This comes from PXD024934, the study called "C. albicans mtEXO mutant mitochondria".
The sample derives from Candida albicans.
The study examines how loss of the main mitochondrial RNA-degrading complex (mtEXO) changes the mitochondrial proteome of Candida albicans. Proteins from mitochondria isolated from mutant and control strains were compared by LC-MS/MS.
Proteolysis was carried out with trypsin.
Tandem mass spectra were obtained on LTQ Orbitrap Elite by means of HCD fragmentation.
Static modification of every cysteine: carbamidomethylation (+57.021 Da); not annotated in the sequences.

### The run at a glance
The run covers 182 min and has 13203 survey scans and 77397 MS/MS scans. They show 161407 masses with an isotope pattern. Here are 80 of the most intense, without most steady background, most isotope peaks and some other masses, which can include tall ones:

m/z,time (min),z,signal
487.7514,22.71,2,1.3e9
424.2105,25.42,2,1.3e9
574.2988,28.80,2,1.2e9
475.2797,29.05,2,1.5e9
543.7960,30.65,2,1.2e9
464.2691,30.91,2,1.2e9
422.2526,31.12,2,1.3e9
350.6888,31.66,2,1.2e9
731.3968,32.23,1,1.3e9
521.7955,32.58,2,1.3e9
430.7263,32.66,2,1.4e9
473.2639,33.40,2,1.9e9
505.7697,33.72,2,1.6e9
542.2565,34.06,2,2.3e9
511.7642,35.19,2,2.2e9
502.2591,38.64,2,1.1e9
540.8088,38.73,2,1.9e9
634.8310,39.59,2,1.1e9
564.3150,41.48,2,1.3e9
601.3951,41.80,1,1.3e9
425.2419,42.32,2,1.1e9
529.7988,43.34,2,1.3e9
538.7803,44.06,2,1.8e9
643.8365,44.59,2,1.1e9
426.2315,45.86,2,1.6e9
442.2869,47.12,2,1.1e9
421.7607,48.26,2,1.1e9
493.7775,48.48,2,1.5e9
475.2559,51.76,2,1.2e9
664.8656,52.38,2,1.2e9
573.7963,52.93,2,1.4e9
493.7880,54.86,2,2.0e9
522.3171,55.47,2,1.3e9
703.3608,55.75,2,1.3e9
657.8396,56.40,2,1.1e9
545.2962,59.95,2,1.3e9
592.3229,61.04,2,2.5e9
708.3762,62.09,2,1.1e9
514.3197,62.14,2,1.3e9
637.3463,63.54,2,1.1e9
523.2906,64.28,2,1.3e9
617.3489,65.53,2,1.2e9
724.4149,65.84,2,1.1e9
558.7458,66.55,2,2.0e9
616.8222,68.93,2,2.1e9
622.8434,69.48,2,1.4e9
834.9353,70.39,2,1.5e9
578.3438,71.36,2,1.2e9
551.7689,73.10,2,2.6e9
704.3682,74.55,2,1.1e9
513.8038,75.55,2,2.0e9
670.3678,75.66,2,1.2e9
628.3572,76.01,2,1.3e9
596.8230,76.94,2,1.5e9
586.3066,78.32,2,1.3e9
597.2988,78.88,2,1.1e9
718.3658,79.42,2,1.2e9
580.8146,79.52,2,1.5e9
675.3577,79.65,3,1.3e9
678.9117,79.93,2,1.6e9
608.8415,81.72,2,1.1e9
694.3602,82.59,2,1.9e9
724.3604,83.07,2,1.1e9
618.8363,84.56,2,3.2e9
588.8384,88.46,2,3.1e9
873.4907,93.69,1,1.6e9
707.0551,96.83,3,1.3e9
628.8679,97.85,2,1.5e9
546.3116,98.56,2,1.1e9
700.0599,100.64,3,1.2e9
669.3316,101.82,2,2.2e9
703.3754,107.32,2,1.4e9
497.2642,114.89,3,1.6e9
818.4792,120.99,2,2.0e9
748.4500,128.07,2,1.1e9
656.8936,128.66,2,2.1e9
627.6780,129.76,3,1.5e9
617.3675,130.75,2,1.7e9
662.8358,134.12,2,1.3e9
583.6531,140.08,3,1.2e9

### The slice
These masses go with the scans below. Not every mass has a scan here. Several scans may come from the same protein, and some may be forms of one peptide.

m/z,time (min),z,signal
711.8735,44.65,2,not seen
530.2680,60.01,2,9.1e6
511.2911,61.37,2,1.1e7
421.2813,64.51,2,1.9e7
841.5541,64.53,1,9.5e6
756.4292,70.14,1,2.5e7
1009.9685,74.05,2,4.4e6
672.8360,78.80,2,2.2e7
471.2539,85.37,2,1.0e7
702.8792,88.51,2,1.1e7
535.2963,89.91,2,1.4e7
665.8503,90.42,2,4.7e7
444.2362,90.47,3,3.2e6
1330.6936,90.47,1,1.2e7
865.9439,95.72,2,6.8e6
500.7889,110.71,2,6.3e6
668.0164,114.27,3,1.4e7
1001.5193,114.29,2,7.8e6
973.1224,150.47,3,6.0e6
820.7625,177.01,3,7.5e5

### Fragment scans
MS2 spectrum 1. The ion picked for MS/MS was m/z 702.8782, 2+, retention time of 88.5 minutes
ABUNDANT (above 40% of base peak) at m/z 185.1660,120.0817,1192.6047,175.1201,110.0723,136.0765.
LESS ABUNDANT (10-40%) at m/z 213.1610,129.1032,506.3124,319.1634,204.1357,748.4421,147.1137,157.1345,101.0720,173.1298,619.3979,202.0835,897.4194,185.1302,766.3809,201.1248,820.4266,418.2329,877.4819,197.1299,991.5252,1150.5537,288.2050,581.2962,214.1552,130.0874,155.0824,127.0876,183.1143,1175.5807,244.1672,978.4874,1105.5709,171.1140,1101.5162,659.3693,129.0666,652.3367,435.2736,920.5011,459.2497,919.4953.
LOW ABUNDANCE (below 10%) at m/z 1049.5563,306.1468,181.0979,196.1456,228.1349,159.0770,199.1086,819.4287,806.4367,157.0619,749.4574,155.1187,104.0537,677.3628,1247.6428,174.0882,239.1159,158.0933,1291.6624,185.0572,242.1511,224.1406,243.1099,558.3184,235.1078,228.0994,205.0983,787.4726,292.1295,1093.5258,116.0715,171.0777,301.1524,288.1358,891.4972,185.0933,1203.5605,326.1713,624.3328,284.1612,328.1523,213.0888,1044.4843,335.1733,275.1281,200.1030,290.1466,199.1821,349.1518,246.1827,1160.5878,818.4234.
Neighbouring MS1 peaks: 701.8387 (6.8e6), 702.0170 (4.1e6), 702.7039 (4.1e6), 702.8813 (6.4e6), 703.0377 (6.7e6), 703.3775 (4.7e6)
Explained peaks: y1 175.1201; y2 288.2050; y3 435.2736; y4 506.3124; y5 619.3979; y6 748.4421; y7 877.4819; y8 991.5252; y9 1105.5709; y10 1192.6047; y11 1291.6624; b2 213.1610; y1-NH3 158.0933; y10-NH3 1175.5807; a2 185.1660; int(VSN) 301.1524; immonium F 120.0817
Ranked matches:
- IVSNNEEIAFLR	0.99

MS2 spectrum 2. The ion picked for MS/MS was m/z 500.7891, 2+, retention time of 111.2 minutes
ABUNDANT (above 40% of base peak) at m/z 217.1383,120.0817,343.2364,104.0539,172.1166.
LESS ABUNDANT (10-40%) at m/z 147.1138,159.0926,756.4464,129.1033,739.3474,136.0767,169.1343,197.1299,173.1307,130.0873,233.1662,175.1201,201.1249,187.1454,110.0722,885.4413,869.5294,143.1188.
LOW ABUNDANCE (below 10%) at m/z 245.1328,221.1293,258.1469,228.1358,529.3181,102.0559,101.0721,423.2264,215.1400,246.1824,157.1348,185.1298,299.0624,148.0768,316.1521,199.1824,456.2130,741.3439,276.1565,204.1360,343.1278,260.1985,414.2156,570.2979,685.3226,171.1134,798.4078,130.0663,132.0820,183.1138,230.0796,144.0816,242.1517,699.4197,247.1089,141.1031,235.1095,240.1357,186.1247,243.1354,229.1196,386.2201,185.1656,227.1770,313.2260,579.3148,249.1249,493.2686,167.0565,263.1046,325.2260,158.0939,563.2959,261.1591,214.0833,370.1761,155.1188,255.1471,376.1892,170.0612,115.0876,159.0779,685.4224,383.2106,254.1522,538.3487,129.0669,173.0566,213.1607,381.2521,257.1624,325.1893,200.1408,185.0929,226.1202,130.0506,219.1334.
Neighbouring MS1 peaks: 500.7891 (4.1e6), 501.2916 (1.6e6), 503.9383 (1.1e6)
Explained peaks: y1 147.1138; y2 246.1824; y3 343.2364; y4 529.3181; y6 699.4197; y7 756.4464; y8 869.5294; b2 245.1328; y1-H2O 129.1033; y1-NH3 130.0873; y3-H2O 325.2260; a2 217.1383; int(LGG) 228.1358; int(WPV) 383.2106; int(GGLW) 414.2156; immonium M 104.0539; immonium W 159.0926
Ranked matches:
- MLGGLWPVK	0.99

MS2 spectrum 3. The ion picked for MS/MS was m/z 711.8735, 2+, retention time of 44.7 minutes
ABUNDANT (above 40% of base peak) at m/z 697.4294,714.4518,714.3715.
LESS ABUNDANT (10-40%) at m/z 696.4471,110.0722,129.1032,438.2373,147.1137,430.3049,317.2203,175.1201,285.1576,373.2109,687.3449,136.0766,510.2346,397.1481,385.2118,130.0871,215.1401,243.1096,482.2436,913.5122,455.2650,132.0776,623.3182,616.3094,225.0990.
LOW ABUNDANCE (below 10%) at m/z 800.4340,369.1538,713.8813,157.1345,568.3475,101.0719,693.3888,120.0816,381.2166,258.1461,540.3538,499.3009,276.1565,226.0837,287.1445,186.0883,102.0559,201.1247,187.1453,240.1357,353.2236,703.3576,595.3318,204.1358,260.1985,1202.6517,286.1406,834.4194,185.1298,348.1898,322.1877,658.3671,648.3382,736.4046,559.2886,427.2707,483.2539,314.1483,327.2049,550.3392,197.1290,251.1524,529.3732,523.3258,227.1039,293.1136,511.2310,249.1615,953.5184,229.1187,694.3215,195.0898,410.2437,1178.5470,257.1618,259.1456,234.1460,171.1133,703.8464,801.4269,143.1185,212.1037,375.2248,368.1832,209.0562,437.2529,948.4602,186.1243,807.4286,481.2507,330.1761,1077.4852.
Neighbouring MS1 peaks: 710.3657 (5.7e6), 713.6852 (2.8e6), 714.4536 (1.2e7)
Explained peaks: y1 147.1137; y2 204.1358; y4 348.1898; y6 559.2886; y7 616.3094; y8 687.3449; y9 800.4340; y10 913.5122; b4 397.1481; b5 510.2346; b6 623.3182; b7 736.4046; y1-H2O 129.1032; y1-NH3 130.0871; y2-H2O 186.1243; y4-H2O 330.1761; a4 369.1538; parent-NH3++ 703.3576; immonium H 110.0722
Ranked matches:
- SGDHLLIAGPNGSGK	0.99

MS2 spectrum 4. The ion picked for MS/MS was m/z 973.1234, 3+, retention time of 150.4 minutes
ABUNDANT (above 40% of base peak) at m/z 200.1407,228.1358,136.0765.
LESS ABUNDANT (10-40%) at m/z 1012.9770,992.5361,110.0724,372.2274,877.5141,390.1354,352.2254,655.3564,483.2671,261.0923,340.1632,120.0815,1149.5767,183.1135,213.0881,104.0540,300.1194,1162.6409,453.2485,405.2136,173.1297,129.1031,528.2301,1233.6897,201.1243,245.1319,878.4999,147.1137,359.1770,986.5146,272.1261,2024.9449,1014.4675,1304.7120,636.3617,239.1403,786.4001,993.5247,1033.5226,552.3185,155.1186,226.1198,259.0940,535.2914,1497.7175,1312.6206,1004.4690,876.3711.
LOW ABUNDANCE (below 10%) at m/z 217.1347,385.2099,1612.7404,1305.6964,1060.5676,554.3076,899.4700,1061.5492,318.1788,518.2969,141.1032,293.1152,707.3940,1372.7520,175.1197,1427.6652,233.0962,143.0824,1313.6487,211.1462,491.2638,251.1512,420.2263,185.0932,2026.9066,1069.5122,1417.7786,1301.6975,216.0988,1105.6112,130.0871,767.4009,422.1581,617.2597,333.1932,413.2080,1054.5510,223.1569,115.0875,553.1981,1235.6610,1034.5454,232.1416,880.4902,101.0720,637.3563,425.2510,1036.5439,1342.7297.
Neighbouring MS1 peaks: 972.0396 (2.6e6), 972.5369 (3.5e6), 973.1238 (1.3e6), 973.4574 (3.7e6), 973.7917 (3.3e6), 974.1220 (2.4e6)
Explained peaks: y1 147.1137; y3 318.1788; y4 405.2136; y5 518.2969; y6 655.3564; y7 786.4001; y8 899.4700; y9 986.5146; y10 1149.5767; y13 1497.7175; y14 1612.7404; y18 2024.9449; y18++ 1012.9770; y19++ 1069.5122; b2 228.1358; b3 359.1770; b5 617.2597; y1-H2O 129.1031; y1-NH3 130.0871; y18-NH3++ 1004.4690; a2 200.1407; int(PDS) 300.1194; int(MEE) 390.1354; int(LPDS) 413.2080; int(EEY) 422.1581; int(PDSLD) 528.2301; int(MEEY) 553.1981; immonium M 104.0540; immonium H 110.0724; immonium Y 136.0765
Ranked matches:
- NIMEEYLPDSLDANYYSLMHLSGNK	0.99

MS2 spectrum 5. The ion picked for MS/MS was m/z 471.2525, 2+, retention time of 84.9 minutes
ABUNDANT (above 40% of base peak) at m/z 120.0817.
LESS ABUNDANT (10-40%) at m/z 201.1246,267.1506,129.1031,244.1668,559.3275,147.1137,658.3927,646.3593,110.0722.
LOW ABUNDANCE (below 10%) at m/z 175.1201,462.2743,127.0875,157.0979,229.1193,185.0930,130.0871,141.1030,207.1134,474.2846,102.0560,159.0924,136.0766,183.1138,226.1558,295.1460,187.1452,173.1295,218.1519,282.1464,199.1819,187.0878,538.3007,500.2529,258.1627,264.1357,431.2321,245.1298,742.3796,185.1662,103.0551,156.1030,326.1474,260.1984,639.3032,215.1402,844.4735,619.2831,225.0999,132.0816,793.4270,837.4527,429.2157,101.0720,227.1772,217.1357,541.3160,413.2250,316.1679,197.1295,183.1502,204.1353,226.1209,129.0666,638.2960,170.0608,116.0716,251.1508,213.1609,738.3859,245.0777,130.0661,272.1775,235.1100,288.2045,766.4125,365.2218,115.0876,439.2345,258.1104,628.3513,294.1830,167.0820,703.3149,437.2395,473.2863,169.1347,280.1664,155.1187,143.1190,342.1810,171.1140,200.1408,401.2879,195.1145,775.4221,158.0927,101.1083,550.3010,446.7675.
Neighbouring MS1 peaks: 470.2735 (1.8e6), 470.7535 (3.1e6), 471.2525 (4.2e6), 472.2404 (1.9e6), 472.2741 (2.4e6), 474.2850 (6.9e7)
Explained peaks: y1 147.1137; y2 218.1519; y3 365.2218; y4 462.2743; y5 559.3275; y5++ 280.1664; y6 646.3593; y7 793.4270; b2 295.1460; y1-H2O 129.1031; y1-NH3 130.0871; y2-H2O 200.1408; y2-NH3 201.1246; y6-H2O 628.3513; y7-H2O 775.4221; a2 267.1506; int(SP-CO) 157.0979; int(SP-H2O) 167.0820; int(SP) 185.0930; int(PP) 195.1145; int(FS-CO) 207.1134; int(PF-CO) 217.1357; int(FS) 235.1100; int(PF) 245.1298; int(SPP-H2O) 264.1357; int(SPP) 282.1464; int(PFA) 316.1679; int(PPF) 342.1810; int(FSPP) 429.2157; immonium K 101.1083; immonium F 120.0817
Ranked matches:
- FFSPPFAK via the M+1 peak	0.99

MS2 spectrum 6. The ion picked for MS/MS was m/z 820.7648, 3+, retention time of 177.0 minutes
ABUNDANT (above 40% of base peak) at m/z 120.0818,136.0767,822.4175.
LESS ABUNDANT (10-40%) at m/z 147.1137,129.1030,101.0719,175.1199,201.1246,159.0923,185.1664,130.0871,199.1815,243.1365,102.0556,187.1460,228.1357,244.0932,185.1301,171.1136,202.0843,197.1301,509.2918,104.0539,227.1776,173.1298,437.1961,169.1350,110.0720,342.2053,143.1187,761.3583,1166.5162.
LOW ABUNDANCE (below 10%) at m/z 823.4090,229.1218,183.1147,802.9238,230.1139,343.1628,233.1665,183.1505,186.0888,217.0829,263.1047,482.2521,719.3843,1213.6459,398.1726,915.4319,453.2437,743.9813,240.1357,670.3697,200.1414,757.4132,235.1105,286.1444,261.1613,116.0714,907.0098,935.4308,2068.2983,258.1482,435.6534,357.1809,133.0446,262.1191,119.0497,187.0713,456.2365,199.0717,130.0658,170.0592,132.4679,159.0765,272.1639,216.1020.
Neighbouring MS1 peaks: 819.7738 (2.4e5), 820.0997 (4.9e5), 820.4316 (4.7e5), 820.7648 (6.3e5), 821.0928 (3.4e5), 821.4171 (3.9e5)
Explained peaks: none made
Ranked matches: not identified

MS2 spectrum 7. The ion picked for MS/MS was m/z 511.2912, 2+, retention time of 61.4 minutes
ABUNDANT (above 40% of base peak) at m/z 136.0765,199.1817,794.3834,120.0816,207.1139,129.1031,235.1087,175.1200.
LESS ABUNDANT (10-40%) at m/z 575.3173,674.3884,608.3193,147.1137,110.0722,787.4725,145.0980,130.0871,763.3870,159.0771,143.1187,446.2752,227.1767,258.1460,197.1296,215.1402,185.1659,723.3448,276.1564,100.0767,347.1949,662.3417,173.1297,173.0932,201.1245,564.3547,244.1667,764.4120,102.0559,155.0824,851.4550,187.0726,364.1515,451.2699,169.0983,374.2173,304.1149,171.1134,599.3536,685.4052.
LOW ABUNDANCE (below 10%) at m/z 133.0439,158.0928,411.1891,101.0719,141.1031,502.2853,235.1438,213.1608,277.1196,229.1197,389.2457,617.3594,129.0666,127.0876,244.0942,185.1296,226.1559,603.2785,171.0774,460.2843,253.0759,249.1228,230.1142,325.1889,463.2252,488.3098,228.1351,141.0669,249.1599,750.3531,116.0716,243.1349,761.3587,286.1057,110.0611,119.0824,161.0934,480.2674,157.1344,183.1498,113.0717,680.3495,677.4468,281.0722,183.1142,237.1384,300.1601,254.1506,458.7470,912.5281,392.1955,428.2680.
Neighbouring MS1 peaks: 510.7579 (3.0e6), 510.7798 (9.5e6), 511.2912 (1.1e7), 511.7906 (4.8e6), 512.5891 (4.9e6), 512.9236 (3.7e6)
Explained peaks: y1 175.1200; y4 446.2752; y5 575.3173; y6 674.3884; y7 787.4725; b2 235.1087; y1-NH3 158.0928; y4-H2O 428.2680; a2 207.1139; parent-H2O++ 502.2853; immonium E 102.0559; immonium Y 136.0765
Ranked matches:
- AYLVEGTLR	0.95

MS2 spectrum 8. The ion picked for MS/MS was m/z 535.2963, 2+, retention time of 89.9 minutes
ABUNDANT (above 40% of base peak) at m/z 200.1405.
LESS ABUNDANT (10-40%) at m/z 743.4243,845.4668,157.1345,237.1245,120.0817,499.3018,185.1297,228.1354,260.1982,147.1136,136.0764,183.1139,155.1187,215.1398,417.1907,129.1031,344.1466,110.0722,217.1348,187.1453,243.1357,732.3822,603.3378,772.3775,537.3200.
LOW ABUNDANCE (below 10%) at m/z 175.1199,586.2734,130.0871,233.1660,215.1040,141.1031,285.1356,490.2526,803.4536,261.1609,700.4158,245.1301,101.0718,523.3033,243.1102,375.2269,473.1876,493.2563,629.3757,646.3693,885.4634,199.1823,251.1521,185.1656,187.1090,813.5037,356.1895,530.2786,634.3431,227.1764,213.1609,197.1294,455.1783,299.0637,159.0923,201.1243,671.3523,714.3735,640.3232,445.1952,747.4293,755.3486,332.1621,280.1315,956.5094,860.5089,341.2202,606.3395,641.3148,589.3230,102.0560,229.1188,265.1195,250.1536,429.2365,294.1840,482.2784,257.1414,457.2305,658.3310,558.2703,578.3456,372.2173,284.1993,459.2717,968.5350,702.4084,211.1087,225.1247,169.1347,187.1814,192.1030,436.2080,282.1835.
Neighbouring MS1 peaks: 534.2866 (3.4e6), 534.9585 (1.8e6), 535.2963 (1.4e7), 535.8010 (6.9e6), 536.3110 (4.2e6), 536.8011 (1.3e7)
Explained peaks: none made
Ranked matches: no reliable match

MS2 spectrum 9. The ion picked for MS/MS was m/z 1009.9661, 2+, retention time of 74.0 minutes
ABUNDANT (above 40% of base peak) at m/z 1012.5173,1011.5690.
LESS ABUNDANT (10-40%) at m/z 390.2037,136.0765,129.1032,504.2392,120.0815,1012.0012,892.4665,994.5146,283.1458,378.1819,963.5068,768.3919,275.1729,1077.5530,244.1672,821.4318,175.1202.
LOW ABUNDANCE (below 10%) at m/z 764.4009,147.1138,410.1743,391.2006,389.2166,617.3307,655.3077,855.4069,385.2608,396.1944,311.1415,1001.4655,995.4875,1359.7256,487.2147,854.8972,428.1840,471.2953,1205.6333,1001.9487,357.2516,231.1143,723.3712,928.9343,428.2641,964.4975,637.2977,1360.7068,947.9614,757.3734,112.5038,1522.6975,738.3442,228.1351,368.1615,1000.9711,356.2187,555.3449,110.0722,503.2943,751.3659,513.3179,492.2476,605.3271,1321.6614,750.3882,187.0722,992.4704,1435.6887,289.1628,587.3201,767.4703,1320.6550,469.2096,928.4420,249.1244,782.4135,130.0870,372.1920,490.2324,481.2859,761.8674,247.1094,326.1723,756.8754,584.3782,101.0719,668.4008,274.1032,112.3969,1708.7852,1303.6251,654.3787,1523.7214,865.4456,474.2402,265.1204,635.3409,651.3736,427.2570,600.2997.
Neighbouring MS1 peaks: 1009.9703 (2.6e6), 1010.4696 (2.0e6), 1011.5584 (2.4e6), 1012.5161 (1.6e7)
Explained peaks: y1 175.1202; y2 289.1628; y3 390.2037; y4 503.2943; y6 764.4009; y7 821.4318; y8 892.4665; y9 963.5068; y10 1077.5530; y11 1205.6333; y12 1320.6550; y13 1435.6887; y14 1522.6975; y14++ 761.8674; y16 1708.7852; y16++ 854.8972; y17++ 928.4420; b2 311.1415; b3 368.1615; y3-H2O 372.1920; y12-NH3 1303.6251; a2 283.1458; parent-H2O++ 1000.9711; parent-NH3++ 1001.4655; int(GES) 274.1032; immonium F 120.0815; immonium Y 136.0765; y12 isotope 1321.6614
Ranked matches:
- YFGESDDKNAAGNFITNR	0.99

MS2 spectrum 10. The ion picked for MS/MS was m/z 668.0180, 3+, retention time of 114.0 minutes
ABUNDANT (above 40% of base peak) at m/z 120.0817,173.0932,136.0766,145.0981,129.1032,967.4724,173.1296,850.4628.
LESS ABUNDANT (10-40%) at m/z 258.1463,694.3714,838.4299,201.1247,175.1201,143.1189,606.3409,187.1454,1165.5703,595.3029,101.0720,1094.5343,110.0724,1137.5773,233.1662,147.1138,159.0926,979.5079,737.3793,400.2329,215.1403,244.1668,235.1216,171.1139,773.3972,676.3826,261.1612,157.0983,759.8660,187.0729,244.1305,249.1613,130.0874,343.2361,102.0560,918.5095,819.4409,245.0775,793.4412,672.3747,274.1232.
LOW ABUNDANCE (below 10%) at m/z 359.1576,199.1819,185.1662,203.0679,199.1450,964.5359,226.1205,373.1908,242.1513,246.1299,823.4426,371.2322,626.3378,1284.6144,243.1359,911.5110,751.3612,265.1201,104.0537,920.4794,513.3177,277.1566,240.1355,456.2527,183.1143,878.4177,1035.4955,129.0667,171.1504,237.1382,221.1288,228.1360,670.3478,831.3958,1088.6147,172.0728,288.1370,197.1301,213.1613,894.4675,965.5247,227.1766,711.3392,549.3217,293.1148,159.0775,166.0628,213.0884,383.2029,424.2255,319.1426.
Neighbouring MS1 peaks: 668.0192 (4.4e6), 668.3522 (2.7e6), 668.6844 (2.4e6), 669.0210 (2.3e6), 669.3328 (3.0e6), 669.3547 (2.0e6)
Explained peaks: y1 175.1201; y3 400.2329; y4 513.3177; y5 676.3826; y10 1284.6144; y11++ 711.3392; y12++ 759.8660; b2 157.0983; b4 371.2322; y3-NH3 383.2029; a2 129.1032; a4 343.2361; int(FYL) 424.2255; immonium Q 101.0720; immonium M 104.0537; immonium H 110.0724; immonium F 120.0817; immonium Y 136.0766
Ranked matches:
- GVITIPHTDNMFYLPQR	0.98

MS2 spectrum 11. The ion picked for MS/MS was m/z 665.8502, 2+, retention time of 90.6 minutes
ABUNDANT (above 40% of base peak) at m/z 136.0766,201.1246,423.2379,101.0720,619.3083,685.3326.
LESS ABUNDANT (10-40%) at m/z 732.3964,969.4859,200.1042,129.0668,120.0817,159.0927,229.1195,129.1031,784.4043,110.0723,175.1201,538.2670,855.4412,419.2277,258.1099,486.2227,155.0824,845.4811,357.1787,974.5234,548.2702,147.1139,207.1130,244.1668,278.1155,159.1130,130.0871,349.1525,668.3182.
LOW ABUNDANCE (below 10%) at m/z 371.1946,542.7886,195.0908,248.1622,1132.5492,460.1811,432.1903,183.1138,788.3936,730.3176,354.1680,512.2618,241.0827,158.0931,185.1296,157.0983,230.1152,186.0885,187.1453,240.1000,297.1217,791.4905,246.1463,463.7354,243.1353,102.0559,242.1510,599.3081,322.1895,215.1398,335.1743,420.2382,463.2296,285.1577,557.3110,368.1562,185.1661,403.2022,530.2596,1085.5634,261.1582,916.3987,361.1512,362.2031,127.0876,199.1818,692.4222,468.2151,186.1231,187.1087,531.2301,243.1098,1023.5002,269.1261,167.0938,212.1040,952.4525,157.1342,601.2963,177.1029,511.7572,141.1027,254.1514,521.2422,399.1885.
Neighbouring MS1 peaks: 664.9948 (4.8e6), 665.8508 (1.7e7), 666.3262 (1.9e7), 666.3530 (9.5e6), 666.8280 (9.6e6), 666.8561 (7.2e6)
Explained peaks: y1 147.1139; y2 248.1622; y3 362.2031; y4 419.2277; y5 548.2702; y6 619.3083; y7 732.3964; y8 845.4811; y8++ 423.2379; y9 974.5234; b2 229.1195; b3 357.1787; b4 486.2227; b5 599.3081; b9 969.4859; y1-H2O 129.1031; y1-NH3 130.0871; y5-H2O 530.2596; y6-H2O 601.2963; y10-NH3 1085.5634; y10-H2O++ 542.7886; b4-H2O 468.2151; a2 201.1246; int(AEG-H2O) 240.1000; int(AEG) 258.1099; int(LQE) 371.1946; immonium Q 101.0720; immonium E 102.0559
Ranked matches:
- DLQELIAEGNTK	0.99

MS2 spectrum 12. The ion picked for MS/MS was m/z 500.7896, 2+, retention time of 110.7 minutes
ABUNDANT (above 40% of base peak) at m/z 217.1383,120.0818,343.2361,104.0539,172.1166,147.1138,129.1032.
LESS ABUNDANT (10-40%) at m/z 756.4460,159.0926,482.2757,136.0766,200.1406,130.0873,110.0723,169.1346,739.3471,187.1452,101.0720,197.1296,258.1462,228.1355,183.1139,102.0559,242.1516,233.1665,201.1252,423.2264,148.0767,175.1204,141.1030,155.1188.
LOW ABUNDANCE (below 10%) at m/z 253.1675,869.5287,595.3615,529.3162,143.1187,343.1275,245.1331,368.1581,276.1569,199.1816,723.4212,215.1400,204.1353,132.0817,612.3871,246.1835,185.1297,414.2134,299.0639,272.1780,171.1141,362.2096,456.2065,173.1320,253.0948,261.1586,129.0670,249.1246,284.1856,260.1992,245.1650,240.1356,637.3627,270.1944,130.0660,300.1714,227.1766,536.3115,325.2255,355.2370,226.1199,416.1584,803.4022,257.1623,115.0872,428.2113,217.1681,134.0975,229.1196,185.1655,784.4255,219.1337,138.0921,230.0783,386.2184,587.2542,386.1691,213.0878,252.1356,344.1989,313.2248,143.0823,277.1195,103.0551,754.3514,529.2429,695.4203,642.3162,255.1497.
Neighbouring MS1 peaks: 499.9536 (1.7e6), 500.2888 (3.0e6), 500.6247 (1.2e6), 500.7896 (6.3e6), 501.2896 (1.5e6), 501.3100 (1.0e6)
The same precursor as scan 2. Shared peaks include scan 2's b2, y1, y2, y3, y4, y7 and y8.
Explained peaks: y1 147.1138; y2 246.1835; y3 343.2361; y4 529.3162; y7 756.4460; y8 869.5287; b2 245.1331; y1-H2O 129.1032; y1-NH3 130.0873; y3-H2O 325.2255; a2 217.1383; int(LGG) 228.1355; int(GGLW) 414.2134; immonium M 104.0539; immonium W 159.0926
Ranked matches:
- MLGGLWPVK	0.99

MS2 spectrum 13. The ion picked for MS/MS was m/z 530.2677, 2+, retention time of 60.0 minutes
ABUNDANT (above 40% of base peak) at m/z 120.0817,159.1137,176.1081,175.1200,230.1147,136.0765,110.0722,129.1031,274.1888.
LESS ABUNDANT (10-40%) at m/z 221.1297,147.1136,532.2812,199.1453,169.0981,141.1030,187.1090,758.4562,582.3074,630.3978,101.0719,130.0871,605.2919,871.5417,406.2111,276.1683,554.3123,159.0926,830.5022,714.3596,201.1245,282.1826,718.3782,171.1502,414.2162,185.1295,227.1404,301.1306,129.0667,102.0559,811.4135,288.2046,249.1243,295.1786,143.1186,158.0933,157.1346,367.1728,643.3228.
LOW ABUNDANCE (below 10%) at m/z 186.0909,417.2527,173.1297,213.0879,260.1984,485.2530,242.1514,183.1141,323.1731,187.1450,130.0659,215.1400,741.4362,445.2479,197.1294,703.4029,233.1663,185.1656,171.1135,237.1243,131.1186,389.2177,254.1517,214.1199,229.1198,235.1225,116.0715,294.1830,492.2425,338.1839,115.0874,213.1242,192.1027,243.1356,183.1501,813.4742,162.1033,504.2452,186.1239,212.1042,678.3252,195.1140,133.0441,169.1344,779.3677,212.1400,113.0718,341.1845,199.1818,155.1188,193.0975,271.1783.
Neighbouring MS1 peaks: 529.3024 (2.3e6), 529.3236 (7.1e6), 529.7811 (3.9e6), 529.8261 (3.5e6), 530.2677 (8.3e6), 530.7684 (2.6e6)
Explained peaks: none made
Ranked matches: unknown

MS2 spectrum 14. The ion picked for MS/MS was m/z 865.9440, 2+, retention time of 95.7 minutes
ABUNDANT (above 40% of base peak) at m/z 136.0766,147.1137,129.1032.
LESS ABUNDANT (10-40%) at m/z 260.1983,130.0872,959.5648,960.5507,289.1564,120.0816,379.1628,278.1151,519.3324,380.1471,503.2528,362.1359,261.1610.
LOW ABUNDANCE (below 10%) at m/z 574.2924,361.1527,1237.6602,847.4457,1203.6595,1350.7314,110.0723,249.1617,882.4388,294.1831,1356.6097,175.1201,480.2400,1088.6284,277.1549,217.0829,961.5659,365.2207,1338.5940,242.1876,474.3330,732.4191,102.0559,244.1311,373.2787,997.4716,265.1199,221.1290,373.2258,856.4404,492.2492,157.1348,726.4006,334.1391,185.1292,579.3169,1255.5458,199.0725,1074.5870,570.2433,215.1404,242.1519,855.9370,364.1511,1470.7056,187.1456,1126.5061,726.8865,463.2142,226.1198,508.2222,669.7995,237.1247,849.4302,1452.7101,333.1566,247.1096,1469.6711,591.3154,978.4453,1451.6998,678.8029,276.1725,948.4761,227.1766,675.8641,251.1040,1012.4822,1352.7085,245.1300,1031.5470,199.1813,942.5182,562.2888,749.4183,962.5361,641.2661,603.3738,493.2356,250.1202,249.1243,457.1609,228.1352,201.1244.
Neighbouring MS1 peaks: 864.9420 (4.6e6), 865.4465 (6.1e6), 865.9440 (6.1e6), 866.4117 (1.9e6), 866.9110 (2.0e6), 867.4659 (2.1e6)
Explained peaks: y1 147.1137; y2 260.1983; y3 373.2787; y4 474.3330; y5 603.3738; y6 732.4191; y7 847.4457; y9 1088.6284; y10 1203.6595; y11 1350.7314; y11++ 675.8641; y12++ 726.4006; b3 278.1151; b4 379.1628; b6 641.2661; b8 882.4388; b9 997.4716; b10 1126.5061; b11 1255.5458; b12 1356.6097; b12++ 678.8029; b13 1469.6711; y1-H2O 129.1032; y1-NH3 130.0872; y2-H2O 242.1876; y8-H2O 942.5182; b4-H2O 361.1527; b5-H2O 508.2222; b12-H2O 1338.5940; b12-H2O++ 669.7995; b13-H2O 1451.6998; a3 250.1202; parent-H2O++ 855.9370; parent-NH3++ 856.4404; int(TI-CO) 187.1456; int(IL-CO) 199.1813; int(TI) 215.1404; int(TF-CO) 221.1290; int(IL) 227.1766; int(YT-CO) 237.1247; int(DK) 244.1311; int(YT-H2O) 247.1096; int(TF) 249.1243; int(YT) 265.1199; int(TFD) 364.1511; int(TFDK) 492.2492; immonium E 102.0559; immonium F 120.0816; immonium Y 136.0766; b13-H2O isotope 1452.7101
Ranked matches:
- GGYTFDKLDEETILK via the M+2 peak	0.99

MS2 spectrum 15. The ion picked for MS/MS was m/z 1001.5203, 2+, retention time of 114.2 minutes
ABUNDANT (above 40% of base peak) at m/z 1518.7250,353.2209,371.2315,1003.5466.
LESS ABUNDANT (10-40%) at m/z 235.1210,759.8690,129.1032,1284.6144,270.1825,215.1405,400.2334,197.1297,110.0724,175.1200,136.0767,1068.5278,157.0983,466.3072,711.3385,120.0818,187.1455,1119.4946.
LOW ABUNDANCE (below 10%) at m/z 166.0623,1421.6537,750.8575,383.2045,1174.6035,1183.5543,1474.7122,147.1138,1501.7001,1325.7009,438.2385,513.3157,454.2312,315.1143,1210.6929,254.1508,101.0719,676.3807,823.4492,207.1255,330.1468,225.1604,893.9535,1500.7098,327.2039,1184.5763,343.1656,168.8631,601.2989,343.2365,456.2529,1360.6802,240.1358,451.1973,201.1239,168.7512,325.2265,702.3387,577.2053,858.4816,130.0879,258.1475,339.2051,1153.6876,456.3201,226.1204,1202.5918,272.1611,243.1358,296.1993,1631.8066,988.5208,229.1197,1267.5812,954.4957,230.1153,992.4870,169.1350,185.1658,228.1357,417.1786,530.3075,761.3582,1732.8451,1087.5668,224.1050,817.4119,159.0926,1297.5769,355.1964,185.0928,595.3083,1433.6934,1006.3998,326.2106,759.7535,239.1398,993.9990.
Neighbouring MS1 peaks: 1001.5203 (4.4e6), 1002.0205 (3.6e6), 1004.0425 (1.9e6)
The same neutral mass as scan 10, at another charge and at about the same time. The peaks in common include scan 10's b4, y1, y3, y4, y5, y10, y11++ and y12++.
Explained peaks: y1 175.1200; y3 400.2334; y4 513.3157; y5 676.3807; y6 823.4492; y7 954.4957; y8 1068.5278; y9 1183.5543; y10 1284.6144; y11 1421.6537; y11++ 711.3385; y12 1518.7250; y12++ 759.8690; y13 1631.8066; y14 1732.8451; b2 157.0983; b3 270.1825; b4 371.2315; y3-NH3 383.2045; y10-NH3 1267.5812; y11-H2O++ 702.3387; y12-H2O 1500.7098; y12-NH3 1501.7001; y12-H2O++ 750.8575; b4-H2O 353.2209; b5-H2O 466.3072; a2 129.1032; a4 343.2365; int(IT-CO) 187.1455; int(IT-H2O) 197.1297; int(PH-CO) 207.1255; int(IT) 215.1405; int(PQ) 226.1204; int(PH) 235.1210; int(LPQ) 339.2051; int(PHTD) 451.1973; immonium Q 101.0719; immonium H 110.0724; immonium F 120.0818; immonium Y 136.0767
Ranked matches:
- GVITIPHTDNMFYLPQR	0.99

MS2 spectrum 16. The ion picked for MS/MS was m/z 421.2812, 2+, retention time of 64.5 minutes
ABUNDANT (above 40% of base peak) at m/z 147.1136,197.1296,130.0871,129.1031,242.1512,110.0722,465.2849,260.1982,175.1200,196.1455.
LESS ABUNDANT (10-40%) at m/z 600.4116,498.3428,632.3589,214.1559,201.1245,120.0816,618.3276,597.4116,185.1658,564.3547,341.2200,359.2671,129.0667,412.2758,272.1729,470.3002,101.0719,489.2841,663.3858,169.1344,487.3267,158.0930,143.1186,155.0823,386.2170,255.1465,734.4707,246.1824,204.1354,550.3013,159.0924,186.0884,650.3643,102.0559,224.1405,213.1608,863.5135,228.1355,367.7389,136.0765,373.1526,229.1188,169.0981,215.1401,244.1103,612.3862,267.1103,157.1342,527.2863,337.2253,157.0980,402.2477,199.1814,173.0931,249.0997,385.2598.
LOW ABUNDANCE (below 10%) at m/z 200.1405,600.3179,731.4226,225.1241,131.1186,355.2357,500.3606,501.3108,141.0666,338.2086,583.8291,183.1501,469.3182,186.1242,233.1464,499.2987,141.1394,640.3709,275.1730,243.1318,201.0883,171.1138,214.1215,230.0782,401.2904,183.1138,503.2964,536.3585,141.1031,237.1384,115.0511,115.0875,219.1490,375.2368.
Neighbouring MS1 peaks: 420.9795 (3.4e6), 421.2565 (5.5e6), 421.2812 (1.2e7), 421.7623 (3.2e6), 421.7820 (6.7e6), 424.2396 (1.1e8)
Explained peaks: y1 147.1136; y2 260.1982; y3 359.2671; y4 487.3267; y5 600.4116; b2 242.1512; b3 355.2357; y1-H2O 129.1031; y1-NH3 130.0871; y4-H2O 469.3182; y4-NH3 470.3002; b2-H2O 224.1405; b2-NH3 225.1241; b3-H2O 337.2253; b3-NH3 338.2086; b4-H2O 465.2849; b5-H2O 564.3547; a1 101.0719; a2 214.1559; parent-H2O++ 412.2758; int(LQV) 341.2200
Ranked matches:
- QILQVLK	0.99

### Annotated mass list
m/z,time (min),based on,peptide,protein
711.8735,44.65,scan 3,SGDHLLIAGPNGSGK,PXA2
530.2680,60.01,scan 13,no label,-
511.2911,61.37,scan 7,AYLVEGTLR,PXA2
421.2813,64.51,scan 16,QILQVLK,PXA2
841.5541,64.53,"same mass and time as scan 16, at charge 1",QILQVLK,PXA2
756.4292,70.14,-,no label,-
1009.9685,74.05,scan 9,YFGESDDKNAAGNFITNR,PXA2
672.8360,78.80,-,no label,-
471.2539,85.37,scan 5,FFSPPFAK via the M+1 peak,PXA2
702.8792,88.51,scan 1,IVSNNEEIAFLR,PXA2
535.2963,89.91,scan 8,no label,-
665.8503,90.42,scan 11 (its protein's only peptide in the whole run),DLQELIAEGNTK,RPP2B (rests on one peptide)
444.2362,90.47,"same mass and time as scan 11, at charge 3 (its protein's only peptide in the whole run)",DLQELIAEGNTK,RPP2B (rests on one peptide)
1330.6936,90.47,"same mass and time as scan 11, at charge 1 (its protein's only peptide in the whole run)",DLQELIAEGNTK,RPP2B (rests on one peptide)
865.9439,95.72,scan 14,GGYTFDKLDEETILK via the M+2 peak,PXA2
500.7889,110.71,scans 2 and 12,MLGGLWPVK,PXA2
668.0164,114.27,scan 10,GVITIPHTDNMFYLPQR,PXA2
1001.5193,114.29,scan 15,GVITIPHTDNMFYLPQR,PXA2
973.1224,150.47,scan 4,NIMEEYLPDSLDANYYSLMHLSGNK,PXA2
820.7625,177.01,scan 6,no label,-

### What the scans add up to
- Scans 1, 2, 3, 4, 5, 7, 9, 10, 12, 14, 15 and 16: 10 peptides of ATP-binding cassette long-chain fatty acid transporter (PXA2, A0A1D8PFB0). These scans cover residues 174-198, 265-272, 291-302, 361-378, 461-475, 481-489, 491-516, 537-543 and 633-647 of its 667 residues.